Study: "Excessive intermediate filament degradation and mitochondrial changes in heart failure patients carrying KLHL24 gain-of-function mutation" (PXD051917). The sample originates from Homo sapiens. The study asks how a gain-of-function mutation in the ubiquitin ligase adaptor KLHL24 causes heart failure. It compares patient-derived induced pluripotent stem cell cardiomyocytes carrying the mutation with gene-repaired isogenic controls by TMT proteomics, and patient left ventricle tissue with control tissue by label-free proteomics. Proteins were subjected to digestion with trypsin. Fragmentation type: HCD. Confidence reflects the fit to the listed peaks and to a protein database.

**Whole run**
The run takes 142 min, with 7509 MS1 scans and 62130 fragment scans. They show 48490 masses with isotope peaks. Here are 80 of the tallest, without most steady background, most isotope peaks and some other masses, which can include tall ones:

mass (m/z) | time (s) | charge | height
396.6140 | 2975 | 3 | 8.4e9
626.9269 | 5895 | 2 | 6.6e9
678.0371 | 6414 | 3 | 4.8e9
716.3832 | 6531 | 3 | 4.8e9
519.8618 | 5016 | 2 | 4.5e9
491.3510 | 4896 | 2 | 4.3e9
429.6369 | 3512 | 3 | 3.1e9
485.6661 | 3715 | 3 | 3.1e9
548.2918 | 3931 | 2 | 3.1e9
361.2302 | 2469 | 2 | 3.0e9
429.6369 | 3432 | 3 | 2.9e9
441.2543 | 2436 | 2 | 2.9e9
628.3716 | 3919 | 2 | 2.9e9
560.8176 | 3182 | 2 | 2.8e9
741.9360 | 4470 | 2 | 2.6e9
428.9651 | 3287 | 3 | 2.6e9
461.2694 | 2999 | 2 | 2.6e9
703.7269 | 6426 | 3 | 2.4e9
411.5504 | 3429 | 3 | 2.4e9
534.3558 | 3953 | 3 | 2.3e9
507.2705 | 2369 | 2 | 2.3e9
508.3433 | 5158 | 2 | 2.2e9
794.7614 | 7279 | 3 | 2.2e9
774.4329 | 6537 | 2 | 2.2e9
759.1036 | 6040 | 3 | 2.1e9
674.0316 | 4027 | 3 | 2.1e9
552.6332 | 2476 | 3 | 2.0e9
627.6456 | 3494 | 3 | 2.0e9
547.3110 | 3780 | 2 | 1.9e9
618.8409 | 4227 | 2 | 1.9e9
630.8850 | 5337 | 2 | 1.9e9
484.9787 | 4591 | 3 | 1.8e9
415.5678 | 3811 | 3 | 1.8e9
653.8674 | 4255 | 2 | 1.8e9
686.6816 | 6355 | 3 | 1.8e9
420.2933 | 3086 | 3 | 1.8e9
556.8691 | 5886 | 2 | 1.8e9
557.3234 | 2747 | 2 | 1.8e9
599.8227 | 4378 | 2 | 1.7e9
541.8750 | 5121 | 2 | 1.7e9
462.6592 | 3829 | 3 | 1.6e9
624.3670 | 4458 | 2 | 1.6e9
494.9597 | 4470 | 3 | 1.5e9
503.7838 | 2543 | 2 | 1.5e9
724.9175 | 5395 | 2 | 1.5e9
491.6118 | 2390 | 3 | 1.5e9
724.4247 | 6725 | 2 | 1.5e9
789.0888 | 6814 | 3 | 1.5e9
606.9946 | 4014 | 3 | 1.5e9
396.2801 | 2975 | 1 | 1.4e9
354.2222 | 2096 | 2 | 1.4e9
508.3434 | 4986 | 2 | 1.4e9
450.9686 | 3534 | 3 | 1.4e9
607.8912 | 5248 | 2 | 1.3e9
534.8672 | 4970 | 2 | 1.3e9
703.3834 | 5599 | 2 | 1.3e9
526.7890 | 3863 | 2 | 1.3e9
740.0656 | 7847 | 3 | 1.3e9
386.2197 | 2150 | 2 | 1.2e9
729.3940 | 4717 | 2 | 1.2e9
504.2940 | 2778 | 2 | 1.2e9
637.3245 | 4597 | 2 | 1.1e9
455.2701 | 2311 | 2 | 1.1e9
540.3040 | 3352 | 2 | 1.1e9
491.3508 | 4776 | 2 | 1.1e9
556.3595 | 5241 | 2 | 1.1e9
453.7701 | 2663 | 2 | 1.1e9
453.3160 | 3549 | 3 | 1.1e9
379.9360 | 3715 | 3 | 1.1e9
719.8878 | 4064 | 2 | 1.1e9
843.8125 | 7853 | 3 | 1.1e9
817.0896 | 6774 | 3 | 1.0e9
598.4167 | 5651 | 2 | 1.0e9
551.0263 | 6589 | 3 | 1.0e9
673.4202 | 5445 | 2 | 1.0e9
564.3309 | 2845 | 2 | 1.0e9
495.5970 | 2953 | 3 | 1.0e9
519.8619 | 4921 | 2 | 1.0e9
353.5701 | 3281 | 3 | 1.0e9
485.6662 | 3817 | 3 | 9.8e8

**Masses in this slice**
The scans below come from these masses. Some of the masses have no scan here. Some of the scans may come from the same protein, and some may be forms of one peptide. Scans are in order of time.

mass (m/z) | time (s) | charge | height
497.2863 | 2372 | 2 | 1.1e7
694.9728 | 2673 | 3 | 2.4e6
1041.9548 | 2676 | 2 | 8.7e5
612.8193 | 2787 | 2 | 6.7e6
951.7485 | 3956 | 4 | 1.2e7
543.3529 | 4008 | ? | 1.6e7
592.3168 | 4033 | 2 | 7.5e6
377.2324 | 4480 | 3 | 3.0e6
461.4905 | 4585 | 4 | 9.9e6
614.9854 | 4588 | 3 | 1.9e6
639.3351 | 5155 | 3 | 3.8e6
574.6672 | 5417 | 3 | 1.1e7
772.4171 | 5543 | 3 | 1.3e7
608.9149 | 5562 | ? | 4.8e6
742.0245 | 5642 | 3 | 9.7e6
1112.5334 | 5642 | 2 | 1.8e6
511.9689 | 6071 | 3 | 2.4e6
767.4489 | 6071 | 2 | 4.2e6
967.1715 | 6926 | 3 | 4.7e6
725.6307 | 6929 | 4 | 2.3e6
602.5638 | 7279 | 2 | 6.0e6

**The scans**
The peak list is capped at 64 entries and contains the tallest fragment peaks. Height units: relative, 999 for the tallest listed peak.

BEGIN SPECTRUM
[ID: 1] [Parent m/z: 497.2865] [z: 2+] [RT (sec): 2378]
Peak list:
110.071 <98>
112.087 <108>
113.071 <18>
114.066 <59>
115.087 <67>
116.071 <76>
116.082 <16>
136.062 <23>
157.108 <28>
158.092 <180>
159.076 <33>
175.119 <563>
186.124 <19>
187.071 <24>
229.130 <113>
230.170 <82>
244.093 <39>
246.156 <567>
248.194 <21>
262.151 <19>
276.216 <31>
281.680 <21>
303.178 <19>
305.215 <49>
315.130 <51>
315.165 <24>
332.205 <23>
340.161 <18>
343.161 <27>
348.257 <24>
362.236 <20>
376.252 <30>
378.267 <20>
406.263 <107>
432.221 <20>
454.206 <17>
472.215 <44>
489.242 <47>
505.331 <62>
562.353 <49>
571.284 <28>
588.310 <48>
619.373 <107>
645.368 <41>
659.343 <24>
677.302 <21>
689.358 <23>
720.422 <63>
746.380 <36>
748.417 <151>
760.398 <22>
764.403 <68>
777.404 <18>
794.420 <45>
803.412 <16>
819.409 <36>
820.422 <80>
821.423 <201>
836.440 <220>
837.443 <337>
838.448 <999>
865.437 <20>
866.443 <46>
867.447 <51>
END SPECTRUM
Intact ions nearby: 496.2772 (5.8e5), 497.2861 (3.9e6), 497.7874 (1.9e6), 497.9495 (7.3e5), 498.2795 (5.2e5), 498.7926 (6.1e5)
Peptide call: [+304.2071]-TVGGEAR - secure
From: Methionine synthase (MTR, Q99707)
Fragment matches:
112.087,immonium R-NH3
157.108,y1-H2O
158.092,y1-NH3
175.119,y1
229.130,y2-NH3
244.093,internal GGE
246.156,y2
305.215,cleaved tag
315.130,internal GGEA
343.161,internal VGGE
378.267,a1
406.263,b1
432.221,y4
472.215,y5-NH3
489.242,y5
505.331,b2
562.353,b3
571.284,y6-NH3
588.310,y6
619.373,b4
720.422,a5
748.417,b5

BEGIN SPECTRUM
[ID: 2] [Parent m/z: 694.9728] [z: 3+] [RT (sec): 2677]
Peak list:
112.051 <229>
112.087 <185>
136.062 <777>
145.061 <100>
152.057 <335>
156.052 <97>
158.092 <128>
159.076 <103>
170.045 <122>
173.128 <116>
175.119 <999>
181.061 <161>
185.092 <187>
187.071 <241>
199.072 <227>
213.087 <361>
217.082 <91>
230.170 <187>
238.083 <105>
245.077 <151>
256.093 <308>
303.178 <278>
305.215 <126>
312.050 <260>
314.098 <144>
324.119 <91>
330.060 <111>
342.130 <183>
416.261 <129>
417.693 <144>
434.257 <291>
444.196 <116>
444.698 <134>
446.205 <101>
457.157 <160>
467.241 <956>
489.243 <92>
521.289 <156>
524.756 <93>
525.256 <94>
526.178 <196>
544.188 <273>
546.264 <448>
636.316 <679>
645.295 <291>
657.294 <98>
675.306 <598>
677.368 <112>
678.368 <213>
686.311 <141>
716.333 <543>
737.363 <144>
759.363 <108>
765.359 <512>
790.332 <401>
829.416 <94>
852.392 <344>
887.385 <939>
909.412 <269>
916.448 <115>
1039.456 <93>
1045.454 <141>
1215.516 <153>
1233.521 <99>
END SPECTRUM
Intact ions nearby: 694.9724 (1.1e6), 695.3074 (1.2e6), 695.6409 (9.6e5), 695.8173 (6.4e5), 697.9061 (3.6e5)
Peptide call: [+304.2071]-ESDESGESAPDEGGEGAR - secure
From: Autophagy-related protein 9A (ATG9A, Q7Z3C6)
Fragment matches:
112.087,immonium R-NH3
145.061,internal SG
158.092,y1-NH3
159.076,internal SA
175.119,y1
185.092,internal PD-CO
187.071,internal GE
199.072,internal ES-H2O
213.087,internal PD
217.082,internal ES
245.077,internal DE
303.178,y3
305.215,cleaved tag
324.119,internal PDE-H2O
342.130,internal PDE
434.257,b1
444.196,y9(2+)
489.243,y5
521.289,b2
546.264,y6
636.316,b3
657.294,y7-H2O
675.306,y7
737.363,a4
765.359,b4
790.332,y8
852.392,b5
887.385,y9
909.412,b6
1045.454,y11

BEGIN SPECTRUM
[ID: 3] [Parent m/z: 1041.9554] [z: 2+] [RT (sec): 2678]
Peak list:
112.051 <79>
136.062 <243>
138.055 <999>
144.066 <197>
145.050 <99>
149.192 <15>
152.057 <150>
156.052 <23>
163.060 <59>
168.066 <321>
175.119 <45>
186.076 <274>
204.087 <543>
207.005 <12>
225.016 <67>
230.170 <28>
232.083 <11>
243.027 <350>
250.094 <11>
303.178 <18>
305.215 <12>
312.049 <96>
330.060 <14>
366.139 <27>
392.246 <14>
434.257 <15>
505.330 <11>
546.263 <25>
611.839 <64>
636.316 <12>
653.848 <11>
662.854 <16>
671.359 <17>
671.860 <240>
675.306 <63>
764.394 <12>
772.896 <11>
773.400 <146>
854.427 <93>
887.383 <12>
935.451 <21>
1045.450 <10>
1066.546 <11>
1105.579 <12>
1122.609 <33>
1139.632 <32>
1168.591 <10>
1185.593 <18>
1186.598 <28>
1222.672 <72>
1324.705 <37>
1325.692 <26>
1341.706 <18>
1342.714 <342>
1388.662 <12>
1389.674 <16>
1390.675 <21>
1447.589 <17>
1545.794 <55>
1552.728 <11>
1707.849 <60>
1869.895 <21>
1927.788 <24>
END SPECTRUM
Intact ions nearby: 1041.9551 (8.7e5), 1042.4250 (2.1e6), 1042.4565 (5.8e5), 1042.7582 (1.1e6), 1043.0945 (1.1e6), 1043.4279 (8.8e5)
Same neutral mass as scan 2, at another charge and at about the same time. The peaks in common include scan 2's b1, b3, y1, y3, y6, y7, y9 and y11.
Peptide call: [+304.2071]-ESDESGESAPDEGGEGAR - probable
From: Autophagy-related protein 9A (ATG9A, Q7Z3C6)
Fragment matches:
175.119,y1
303.178,y3
305.215,cleaved tag
434.257,b1
546.263,y6
636.316,b3
675.306,y7
887.383,y9
1045.450,y11
1447.589,y15

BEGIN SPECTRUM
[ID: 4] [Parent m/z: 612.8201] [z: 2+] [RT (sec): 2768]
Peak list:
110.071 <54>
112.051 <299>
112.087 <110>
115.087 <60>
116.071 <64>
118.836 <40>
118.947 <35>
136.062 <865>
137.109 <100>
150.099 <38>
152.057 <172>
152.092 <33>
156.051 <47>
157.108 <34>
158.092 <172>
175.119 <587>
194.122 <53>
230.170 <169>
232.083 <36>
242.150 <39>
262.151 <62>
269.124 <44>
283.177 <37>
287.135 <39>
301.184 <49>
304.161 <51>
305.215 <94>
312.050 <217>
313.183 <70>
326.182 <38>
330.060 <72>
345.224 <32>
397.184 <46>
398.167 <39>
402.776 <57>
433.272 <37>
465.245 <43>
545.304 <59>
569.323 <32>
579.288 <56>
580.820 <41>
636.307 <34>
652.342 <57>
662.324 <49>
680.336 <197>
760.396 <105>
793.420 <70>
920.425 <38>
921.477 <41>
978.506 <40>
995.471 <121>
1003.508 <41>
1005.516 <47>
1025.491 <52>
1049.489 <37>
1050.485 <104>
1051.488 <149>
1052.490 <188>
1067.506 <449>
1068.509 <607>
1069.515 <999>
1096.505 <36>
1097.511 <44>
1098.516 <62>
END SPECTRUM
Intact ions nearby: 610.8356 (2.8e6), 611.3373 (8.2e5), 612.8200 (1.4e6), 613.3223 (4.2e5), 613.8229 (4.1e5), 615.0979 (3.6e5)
Peptide call: [+304.2071]-C[+57.0215]GGTLQER - secure
From: Splicing regulator SDE2 (SDE2, Q6IQ49)
Fragment matches:
112.087,immonium R-NH3
157.108,y1-H2O
158.092,y1-NH3
175.119,y1
287.135,y2-NH3
304.161,y2
305.215,cleaved tag
465.245,b1
545.304,y4
579.288,b3
652.342,a4
662.324,b4-H2O
680.336,b4
760.396,y7
793.420,b5
921.477,b6

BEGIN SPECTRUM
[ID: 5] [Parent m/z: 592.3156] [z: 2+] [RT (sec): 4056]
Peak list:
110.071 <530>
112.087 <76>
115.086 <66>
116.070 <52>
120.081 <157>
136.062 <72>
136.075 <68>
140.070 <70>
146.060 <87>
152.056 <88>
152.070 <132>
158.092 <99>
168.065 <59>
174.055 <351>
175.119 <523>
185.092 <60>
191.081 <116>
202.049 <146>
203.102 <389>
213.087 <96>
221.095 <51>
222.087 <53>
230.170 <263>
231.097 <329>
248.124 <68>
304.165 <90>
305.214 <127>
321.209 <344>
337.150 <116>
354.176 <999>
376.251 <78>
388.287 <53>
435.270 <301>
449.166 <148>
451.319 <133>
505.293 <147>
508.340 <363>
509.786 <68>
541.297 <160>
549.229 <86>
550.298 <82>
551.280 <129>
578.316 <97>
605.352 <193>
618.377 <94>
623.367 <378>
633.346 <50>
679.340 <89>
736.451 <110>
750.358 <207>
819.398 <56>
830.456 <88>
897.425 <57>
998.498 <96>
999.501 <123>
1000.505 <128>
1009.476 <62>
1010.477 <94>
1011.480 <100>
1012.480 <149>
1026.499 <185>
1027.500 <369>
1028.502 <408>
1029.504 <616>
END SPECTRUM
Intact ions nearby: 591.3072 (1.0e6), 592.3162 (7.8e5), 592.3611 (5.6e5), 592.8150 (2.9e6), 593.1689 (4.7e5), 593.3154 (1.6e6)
Peptide call: [+304.2071]-EAIDEFR - probable
From: Probable phospholipid-transporting ATPase IIB (ATP9B, O43861)
Fragment matches:
112.087,immonium R-NH3
120.081,immonium F
158.092,y1-NH3
175.119,y1
305.214,cleaved tag
505.293,b2
549.229,y4-NH3
618.377,b3
679.340,y5

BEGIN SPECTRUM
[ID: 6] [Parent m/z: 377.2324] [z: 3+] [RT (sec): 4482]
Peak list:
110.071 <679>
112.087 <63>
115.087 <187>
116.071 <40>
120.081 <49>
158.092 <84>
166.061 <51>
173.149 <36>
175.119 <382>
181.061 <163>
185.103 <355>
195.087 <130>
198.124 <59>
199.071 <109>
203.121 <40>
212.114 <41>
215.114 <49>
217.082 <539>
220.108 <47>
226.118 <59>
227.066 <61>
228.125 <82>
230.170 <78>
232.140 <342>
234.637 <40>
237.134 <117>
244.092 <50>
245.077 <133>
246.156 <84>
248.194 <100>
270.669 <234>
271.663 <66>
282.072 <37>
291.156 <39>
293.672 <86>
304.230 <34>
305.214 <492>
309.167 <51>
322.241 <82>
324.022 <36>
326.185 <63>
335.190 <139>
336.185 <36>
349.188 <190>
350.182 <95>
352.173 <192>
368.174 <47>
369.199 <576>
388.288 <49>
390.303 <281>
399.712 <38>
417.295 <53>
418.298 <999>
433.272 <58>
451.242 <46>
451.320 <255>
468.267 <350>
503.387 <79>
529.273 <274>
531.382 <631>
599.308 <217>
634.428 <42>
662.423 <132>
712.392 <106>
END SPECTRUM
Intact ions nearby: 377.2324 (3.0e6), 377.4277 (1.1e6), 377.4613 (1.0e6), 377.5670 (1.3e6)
Peptide call: [+304.2071]-LLMVHGR - secure
From: Probable phospholipid-transporting ATPase IIB (ATP9B, O43861) (or a close relative)
Fragment matches:
110.071,immonium H
112.087,immonium R-NH3
158.092,y1-NH3
175.119,y1
185.103,y3(2+)
195.087,internal HG
215.114,y2-NH3
232.140,y2
234.637,y4(2+)
237.134,internal VH
305.214,cleaved tag
352.173,y3-NH3
368.174,internal MVH
369.199,y3
390.303,a1
418.298,b1
451.242,y4-NH3
468.267,y4
503.387,a2
531.382,b2
599.308,y5
634.428,a3
662.423,b3
712.392,y6

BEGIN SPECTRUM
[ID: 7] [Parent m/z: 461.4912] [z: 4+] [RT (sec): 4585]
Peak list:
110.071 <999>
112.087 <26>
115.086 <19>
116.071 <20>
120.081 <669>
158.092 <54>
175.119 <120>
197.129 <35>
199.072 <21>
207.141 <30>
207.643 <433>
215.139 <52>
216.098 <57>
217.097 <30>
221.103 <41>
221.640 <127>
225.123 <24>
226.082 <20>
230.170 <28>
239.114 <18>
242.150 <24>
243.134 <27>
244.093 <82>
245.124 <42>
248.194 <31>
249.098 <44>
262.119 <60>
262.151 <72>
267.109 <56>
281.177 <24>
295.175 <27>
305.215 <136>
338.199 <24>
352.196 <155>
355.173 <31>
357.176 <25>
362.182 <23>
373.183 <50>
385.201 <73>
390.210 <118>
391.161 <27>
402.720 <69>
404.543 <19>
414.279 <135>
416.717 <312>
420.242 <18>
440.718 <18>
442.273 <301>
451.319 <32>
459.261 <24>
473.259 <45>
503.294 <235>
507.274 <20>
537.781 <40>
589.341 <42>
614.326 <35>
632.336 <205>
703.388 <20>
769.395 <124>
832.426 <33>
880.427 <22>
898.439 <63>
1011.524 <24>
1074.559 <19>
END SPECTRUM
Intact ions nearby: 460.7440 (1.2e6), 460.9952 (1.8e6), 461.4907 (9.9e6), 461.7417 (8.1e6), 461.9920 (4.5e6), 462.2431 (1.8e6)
Peptide call: [+304.2071]-HFNELEHELQSR - secure
From: Autophagy-related protein 9A (ATG9A, Q7Z3C6)
Fragment matches:
110.071,immonium H
112.087,immonium R-NH3
120.081,immonium F
158.092,y1-NH3
175.119,y1
215.139,internal EL-CO
216.098,internal QS
221.640,b1(2+)
225.123,internal EL-H2O
226.082,internal NE-H2O
239.114,internal EH-CO
242.150,internal LQ
243.134,internal EL
244.093,internal NE
245.124,y2-NH3
249.098,internal EH-H2O
262.119,internal FN
262.151,y2
267.109,internal EH
295.175,b2(2+)
305.215,cleaved tag
352.196,b3(2+)
357.176,internal NEL
373.183,y3-NH3
385.201,y6(2+)
390.210,y3
391.161,internal FNE
404.543,b7(3+)
414.279,a1
416.717,b4(2+)
440.718,y7-H2O(2+)
442.273,b1
473.259,b5(2+)
503.294,y4
537.781,b6(2+)
589.341,b2
614.326,y5-H2O
632.336,y5
703.388,b3
769.395,y6
832.426,b4
880.427,y7-H2O
898.439,y7
1011.524,y8
1074.559,b6

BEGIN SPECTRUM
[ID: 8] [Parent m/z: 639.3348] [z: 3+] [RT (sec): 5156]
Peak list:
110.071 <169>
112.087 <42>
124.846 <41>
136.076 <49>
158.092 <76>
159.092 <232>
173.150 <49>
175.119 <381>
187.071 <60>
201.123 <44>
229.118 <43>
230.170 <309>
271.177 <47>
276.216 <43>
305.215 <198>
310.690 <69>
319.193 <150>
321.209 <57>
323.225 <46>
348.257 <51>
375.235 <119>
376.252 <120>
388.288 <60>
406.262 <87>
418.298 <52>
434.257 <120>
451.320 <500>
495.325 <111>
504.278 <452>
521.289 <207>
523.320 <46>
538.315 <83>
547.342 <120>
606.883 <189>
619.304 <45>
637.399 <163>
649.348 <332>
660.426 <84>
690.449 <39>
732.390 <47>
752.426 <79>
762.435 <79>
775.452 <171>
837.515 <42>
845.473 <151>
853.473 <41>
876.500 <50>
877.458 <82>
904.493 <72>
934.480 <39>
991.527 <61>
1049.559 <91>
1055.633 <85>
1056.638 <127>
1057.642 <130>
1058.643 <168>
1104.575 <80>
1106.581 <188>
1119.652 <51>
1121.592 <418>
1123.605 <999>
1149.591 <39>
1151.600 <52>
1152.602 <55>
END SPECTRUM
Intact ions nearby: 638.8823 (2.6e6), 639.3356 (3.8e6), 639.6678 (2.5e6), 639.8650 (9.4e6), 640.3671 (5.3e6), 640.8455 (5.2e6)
Peptide call: [+304.2071]-TDQLDGETDWK[+304.2071] - secure
From: Probable phospholipid-transporting ATPase IIB (ATP9B, O43861) (or a close relative)
Fragment matches:
159.092,immonium W
305.215,cleaved tag
310.690,y2-NH3(2+)
406.262,b1
451.320,y1
521.289,b2
637.399,y2
649.348,b3
752.426,y3
762.435,b4
853.473,y4
877.458,b5
934.480,b6
Another precursor seems to contribute: [+304.2071]-EILDESLR (2+, m/z 639.86): y1 175.119, y3 375.235, y4 504.278, b2 547.342, y5 619.304, b3 660.426, y6 732.390, b4 775.452, y7 845.473, b5 904.493, b6 991.527

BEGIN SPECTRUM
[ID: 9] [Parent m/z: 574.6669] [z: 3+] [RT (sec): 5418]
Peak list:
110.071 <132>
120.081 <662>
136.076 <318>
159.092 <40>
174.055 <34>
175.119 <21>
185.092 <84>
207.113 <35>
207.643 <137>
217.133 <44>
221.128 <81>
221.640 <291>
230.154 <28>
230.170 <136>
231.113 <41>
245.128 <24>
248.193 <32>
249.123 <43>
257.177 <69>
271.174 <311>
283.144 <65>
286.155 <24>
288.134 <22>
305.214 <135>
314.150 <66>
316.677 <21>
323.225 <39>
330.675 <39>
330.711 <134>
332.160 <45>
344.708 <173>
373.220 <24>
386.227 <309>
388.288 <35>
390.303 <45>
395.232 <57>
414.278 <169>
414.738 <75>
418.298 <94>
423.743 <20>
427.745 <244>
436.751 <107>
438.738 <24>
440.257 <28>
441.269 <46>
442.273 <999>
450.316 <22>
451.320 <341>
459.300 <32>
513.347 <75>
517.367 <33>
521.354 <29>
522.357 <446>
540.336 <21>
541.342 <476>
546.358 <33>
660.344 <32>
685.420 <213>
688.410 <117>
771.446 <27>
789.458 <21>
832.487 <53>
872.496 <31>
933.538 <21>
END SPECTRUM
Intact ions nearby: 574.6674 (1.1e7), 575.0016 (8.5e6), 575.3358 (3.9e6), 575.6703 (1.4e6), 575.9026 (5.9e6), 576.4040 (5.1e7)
Peptide call: [+304.2071]-HVFTTFYAK[+304.2071] - secure
From: Transmembrane protein 70, mitochondrial (TMEM70, Q9BUB7)
Fragment matches:
110.071,immonium H
120.081,immonium F
136.076,immonium Y
221.128,internal FT-CO
221.640,b1(2+)
231.113,internal FT-H2O
249.123,internal FT
271.174,b2(2+)
305.214,cleaved tag
344.708,b3(2+)
386.227,b4-H2O(2+)
395.232,b4(2+)
414.278,a1
436.751,b5-H2O(2+)
442.273,b1
451.320,y1
513.347,a2
522.357,y2
541.342,b2
685.420,y3
688.410,b3
771.446,b4-H2O
789.458,b4
832.487,y4
872.496,b5-H2O
933.538,y5

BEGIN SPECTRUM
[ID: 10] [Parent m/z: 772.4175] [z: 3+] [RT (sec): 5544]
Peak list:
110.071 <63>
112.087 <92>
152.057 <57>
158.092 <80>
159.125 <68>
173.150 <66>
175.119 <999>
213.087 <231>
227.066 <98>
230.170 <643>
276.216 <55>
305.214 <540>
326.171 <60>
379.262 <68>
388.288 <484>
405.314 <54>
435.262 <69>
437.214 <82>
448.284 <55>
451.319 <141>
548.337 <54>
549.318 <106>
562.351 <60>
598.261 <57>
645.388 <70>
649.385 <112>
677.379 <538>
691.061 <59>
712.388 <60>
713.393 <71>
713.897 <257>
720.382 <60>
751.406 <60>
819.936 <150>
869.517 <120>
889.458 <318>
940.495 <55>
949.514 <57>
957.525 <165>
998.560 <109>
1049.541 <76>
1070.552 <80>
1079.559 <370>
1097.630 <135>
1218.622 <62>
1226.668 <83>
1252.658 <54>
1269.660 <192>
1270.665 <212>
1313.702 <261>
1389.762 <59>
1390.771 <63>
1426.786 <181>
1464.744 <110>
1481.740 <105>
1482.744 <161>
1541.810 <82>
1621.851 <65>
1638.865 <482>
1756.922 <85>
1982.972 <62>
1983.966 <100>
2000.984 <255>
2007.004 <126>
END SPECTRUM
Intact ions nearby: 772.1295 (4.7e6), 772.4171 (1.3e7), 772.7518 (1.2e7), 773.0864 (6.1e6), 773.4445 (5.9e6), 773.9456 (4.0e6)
Peptide call: [+42.0106]-SDK[+304.2071]PDLSEVEK[+304.2071]FDR - secure
From: Thymosin beta-15A (TMSB15A, P0CG34)
Fragment matches:
112.087,immonium R-NH3
158.092,y1-NH3
175.119,y1
213.087,internal PD
227.066,b2-H2O
305.214,cleaved tag
326.171,internal PDL
435.262,y4(2+)
437.214,y3
548.337,internal DK[+304.2071]
549.318,y6(2+)
562.351,internal EK[+304.2071]
645.388,internal DK[+304.2071]P
649.385,a3
677.379,b3
691.061,y12(3+)
713.897,y9(2+)
819.936,y11(2+)
869.517,y4
889.458,b5
998.560,y5
1097.630,y6
1218.622,b8
1226.668,y7
1313.702,y8
1426.786,y9
1541.810,y10
1621.851,y11-NH3
1638.865,y11

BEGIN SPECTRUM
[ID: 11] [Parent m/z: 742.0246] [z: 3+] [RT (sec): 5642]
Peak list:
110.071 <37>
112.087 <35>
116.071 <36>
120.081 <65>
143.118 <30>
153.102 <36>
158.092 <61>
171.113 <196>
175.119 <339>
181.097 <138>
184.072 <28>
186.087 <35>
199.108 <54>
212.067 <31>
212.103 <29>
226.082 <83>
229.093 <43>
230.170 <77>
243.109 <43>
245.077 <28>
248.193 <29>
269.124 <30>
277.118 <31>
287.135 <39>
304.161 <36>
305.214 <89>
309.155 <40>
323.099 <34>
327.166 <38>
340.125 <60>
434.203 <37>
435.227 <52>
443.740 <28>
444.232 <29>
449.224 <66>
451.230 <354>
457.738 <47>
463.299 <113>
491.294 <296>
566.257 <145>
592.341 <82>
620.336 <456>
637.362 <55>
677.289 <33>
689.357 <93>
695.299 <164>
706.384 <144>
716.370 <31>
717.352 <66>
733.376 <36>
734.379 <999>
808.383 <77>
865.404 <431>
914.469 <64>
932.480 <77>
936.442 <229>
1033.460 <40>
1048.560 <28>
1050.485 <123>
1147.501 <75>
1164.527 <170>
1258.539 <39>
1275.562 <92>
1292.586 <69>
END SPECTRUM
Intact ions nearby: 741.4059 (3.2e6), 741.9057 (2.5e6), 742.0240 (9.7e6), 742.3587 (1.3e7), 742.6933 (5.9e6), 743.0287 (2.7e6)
Peptide call: [+304.2071]-WENPTQNNAGLEDFER - secure
From: cAMP-dependent protein kinase catalytic subunit beta (PRKACB, P22694)
Fragment matches:
112.087,immonium R-NH3
120.081,immonium F
143.118,internal GL-CO
158.092,y1-NH3
171.113,internal GL
175.119,y1
181.097,internal PT-H2O
186.087,internal NA
199.108,internal PT
212.103,internal NP
229.093,internal NN
243.109,internal QN
245.077,internal ED
277.118,internal FE
287.135,y2-NH3
304.161,y2
305.214,cleaved tag
309.155,internal PTQ-H2O
327.166,internal PTQ
434.203,y3-NH3
451.230,y3
463.299,a1
491.294,b1
566.257,y4
592.341,a2
620.336,b2
677.289,y5-H2O
695.299,y5
706.384,a3
716.370,b3-H2O
717.352,b3-NH3
734.379,b3
808.383,y6
865.404,y7
914.469,b5-H2O
932.480,b5
936.442,y8
1033.460,y9-NH3
1050.485,y9
1147.501,y10-NH3
1164.527,y10
1275.562,y11-NH3
1292.586,y11

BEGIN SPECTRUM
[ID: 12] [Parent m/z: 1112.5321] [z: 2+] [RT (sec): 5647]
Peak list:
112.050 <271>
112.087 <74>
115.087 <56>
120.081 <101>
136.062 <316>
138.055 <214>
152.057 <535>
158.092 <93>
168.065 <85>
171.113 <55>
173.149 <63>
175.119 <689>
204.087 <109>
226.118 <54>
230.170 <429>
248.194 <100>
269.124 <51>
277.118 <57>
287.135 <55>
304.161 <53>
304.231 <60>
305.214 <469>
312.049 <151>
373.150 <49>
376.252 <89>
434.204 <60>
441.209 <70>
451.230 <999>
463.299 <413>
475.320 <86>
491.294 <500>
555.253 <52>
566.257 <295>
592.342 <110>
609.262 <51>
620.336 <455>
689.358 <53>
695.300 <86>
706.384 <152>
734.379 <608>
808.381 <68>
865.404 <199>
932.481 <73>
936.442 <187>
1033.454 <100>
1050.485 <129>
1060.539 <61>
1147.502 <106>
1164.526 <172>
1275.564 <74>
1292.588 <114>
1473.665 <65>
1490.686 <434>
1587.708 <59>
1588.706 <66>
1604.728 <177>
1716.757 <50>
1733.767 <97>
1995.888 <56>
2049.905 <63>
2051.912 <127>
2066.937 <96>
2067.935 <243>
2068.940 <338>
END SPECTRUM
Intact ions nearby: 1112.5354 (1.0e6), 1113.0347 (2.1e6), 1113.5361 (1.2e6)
The same neutral mass as scan 11, in a different charge state and at about the same time. The peaks in common include that scan's y4, y5, y6, y7, y8, y9, y10 and y11.
Peptide call: [+304.2071]-WENPTQNNAGLEDFER - secure
From: cAMP-dependent protein kinase catalytic subunit beta (PRKACB, P22694)
Fragment matches:
112.087,immonium R-NH3
120.081,immonium F
158.092,y1-NH3
171.113,internal GL
175.119,y1
277.118,internal FE
287.135,y2-NH3
304.161,y2
305.214,cleaved tag
434.204,y3-NH3
441.209,internal NPTQ
451.230,y3
463.299,a1
491.294,b1
555.253,internal PTQNN
566.257,y4
592.342,a2
620.336,b2
695.300,y5
706.384,a3
734.379,b3
808.381,y6
865.404,y7
932.481,b5
936.442,y8
1033.454,y9-NH3
1050.485,y9
1060.539,b6
1147.502,y10-NH3
1164.526,y10
1275.564,y11-NH3
1292.588,y11
1473.665,y13-NH3
1490.686,y13
1587.708,y14-NH3
1588.706,y14-NH3 iso1
1604.728,y14
1716.757,y15-NH3
1733.767,y15

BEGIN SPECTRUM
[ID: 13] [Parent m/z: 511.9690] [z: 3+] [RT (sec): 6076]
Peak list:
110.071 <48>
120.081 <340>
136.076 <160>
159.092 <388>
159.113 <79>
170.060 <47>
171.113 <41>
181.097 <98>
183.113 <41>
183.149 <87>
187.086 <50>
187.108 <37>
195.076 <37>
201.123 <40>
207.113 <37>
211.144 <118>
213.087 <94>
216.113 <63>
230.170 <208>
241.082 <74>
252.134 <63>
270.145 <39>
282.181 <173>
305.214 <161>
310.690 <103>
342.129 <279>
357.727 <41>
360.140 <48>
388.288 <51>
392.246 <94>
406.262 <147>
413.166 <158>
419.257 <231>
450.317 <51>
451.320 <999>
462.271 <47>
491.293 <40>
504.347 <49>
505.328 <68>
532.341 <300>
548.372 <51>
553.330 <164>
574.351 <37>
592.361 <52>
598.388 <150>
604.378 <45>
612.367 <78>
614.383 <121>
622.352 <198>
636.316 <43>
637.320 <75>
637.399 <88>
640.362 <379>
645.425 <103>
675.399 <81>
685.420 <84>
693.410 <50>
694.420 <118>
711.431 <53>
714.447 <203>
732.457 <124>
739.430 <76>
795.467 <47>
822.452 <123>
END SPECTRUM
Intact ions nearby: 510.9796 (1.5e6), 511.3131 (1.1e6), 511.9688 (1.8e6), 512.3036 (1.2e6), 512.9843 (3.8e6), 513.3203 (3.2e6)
Peptide call: [+304.2071]-TFSVTGWK[+304.2071] - secure
From: Kynurenine--oxoglutarate transaminase 3 (KYAT3, Q6YP21)
Fragment matches:
120.081,immonium F
159.092,immonium W
159.113,internal SV-CO
183.113,internal VT-H2O
187.108,internal SV
201.123,internal VT
305.214,cleaved tag
310.690,y2-NH3(2+)
406.262,b1
451.320,y1
491.293,y6(2+)
553.330,b2
612.367,a3
622.352,b3-H2O
637.399,y2
640.362,b3
694.420,y3
711.431,a4
739.430,b4
795.467,y4

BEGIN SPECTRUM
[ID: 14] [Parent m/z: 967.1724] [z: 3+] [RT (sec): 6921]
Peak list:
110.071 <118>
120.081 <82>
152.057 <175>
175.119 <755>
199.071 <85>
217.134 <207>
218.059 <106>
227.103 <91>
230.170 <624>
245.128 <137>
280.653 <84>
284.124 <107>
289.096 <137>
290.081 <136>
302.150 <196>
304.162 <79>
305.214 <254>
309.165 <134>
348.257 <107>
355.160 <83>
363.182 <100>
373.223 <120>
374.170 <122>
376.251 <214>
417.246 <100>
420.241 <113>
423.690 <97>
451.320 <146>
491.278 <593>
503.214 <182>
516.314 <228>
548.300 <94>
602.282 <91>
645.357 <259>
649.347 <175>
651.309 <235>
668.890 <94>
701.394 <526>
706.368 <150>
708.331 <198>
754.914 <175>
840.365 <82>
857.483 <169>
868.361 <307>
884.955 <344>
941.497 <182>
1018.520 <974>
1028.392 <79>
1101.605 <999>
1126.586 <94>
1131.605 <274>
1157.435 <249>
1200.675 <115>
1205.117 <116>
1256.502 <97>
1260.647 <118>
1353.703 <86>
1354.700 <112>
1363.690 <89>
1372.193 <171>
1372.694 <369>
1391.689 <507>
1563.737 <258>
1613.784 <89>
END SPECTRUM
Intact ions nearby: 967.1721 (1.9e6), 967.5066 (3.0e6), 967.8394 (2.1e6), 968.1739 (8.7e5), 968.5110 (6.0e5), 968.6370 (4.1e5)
Peptide call: [+304.2071]-ADGTGPTK[+304.2071]GDMEIPFEEVLER - secure
From: Wolframin (WFS1, O76024)
Fragment matches:
120.081,immonium F
175.119,y1
217.134,internal PF-CO
245.128,internal PF
304.162,y2
305.214,cleaved tag
348.257,a1
374.170,internal PFE
376.251,b1
417.246,y3
491.278,b2
503.214,internal PFEE
516.314,y4
548.300,b3
602.282,internal PFEEV
645.357,y5
649.347,b4
668.890,b8(2+)
706.368,b5
754.914,b10(2+)
884.955,b12(2+)
941.497,b13(2+)
1018.520,y8
1131.605,y9
1205.117,y19(2+)
1260.647,y10
1391.689,y11
1563.737,y13

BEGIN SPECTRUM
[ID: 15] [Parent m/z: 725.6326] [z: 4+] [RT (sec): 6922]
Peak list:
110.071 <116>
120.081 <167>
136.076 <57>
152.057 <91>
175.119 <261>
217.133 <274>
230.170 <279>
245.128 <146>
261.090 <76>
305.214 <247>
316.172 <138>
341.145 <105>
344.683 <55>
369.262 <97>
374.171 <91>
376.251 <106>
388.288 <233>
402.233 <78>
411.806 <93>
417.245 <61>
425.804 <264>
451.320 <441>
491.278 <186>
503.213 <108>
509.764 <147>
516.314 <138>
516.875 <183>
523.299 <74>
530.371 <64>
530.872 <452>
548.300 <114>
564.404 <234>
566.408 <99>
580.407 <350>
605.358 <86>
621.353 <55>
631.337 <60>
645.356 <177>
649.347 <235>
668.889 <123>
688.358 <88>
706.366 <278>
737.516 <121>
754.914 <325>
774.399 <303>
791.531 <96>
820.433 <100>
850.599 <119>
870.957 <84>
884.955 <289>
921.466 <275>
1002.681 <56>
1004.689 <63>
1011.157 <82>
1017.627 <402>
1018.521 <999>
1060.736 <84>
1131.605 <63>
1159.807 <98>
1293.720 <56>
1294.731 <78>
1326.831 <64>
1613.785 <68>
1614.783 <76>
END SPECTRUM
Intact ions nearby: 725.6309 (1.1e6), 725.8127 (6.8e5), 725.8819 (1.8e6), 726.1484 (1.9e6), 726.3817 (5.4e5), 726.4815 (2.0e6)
The same neutral mass as scan 14, at another charge and at about the same time. Recurring here: scan 14's b10(2+), b12(2+), y1, y3, y4, y5, y8 and y9.
Peptide call: [+304.2071]-ADGTGPTK[+304.2071]GDMEIPFEEVLER - secure
From: Wolframin (WFS1, O76024)
Fragment matches:
120.081,immonium F
175.119,y1
217.133,internal PF-CO
245.128,internal PF
261.090,internal ME
305.214,cleaved tag
374.171,internal MEI
376.251,b1
417.245,y3
491.278,b2
503.213,internal PFEE
509.764,y8(2+)
516.314,y4
548.300,b3
605.358,internal K[+304.2071]GD
621.353,a4
631.337,b4-H2O
645.356,y5
649.347,b4
668.889,b8(2+)
688.358,b5-H2O
706.366,b5
754.914,b10(2+)
774.399,y6
820.433,b11(2+)
884.955,b12(2+)
921.466,y7
1018.521,y8
1131.605,y9

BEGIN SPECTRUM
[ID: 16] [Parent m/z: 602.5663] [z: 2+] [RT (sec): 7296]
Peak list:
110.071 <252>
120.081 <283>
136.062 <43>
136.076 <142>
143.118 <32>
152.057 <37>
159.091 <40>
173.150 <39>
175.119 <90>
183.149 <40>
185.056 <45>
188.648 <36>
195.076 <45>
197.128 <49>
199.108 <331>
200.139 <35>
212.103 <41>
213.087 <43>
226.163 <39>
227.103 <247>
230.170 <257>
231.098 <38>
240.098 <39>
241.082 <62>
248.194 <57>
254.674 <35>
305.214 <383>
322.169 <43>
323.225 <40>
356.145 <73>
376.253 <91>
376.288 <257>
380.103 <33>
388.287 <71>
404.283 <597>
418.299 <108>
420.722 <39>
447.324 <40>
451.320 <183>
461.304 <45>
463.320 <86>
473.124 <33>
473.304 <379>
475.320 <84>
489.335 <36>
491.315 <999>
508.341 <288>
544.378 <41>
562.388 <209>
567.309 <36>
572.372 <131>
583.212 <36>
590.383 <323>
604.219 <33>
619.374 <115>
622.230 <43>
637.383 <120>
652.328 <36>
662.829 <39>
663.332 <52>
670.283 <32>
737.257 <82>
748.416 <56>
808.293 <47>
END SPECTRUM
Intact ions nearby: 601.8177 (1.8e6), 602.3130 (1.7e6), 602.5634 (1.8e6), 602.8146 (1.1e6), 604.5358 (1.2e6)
Peptide call: unassigned

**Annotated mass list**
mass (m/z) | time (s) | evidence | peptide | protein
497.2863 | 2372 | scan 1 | [+304.2071]-TVGGEAR | MTR
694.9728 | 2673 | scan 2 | [+304.2071]-ESDESGESAPDEGGEGAR | ATG9A
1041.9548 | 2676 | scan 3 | [+304.2071]-ESDESGESAPDEGGEGAR | ATG9A
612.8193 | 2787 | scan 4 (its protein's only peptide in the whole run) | [+304.2071]-C[+57.0215]GGTLQER | SDE2 (rests on one peptide)
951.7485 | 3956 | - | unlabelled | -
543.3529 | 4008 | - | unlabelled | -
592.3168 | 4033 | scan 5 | [+304.2071]-EAIDEFR | ATP9B
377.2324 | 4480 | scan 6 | [+304.2071]-LLMVHGR | ATP9B (or a close relative)
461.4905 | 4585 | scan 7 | [+304.2071]-HFNELEHELQSR | ATG9A
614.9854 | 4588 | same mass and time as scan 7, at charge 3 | [+304.2071]-HFNELEHELQSR | ATG9A
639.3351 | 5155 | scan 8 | [+304.2071]-TDQLDGETDWK[+304.2071] | ATP9B (or a close relative)
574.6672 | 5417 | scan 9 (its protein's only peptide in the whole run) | [+304.2071]-HVFTTFYAK[+304.2071] | TMEM70 (rests on one peptide)
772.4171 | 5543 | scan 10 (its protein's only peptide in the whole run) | [+42.0106]-SDK[+304.2071]PDLSEVEK[+304.2071]FDR | TMSB15A (rests on one peptide)
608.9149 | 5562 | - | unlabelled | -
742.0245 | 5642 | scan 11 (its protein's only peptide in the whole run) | [+304.2071]-WENPTQNNAGLEDFER | PRKACB (rests on one peptide)
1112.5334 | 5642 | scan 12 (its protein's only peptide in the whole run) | [+304.2071]-WENPTQNNAGLEDFER | PRKACB (rests on one peptide)
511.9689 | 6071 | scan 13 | [+304.2071]-TFSVTGWK[+304.2071] | KYAT3
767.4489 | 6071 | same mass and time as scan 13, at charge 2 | [+304.2071]-TFSVTGWK[+304.2071] | KYAT3
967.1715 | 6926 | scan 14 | [+304.2071]-ADGTGPTK[+304.2071]GDMEIPFEEVLER | WFS1
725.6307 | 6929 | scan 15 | [+304.2071]-ADGTGPTK[+304.2071]GDMEIPFEEVLER | WFS1
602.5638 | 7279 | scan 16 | unlabelled | -

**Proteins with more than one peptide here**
- Scans 2, 3 and 7: 2 peptides of Autophagy-related protein 9A (ATG9A, Q7Z3C6). These scans cover residues 342-353 and 734-751 of its 839 residues.
- Scans 5, 6 and 8: 3 peptides of Probable phospholipid-transporting ATPase IIB (ATP9B, O43861). These scans cover residues 197-203, 266-276 and 916-922 of its 1147 residues. 2 of the peptides could also come from a close relative.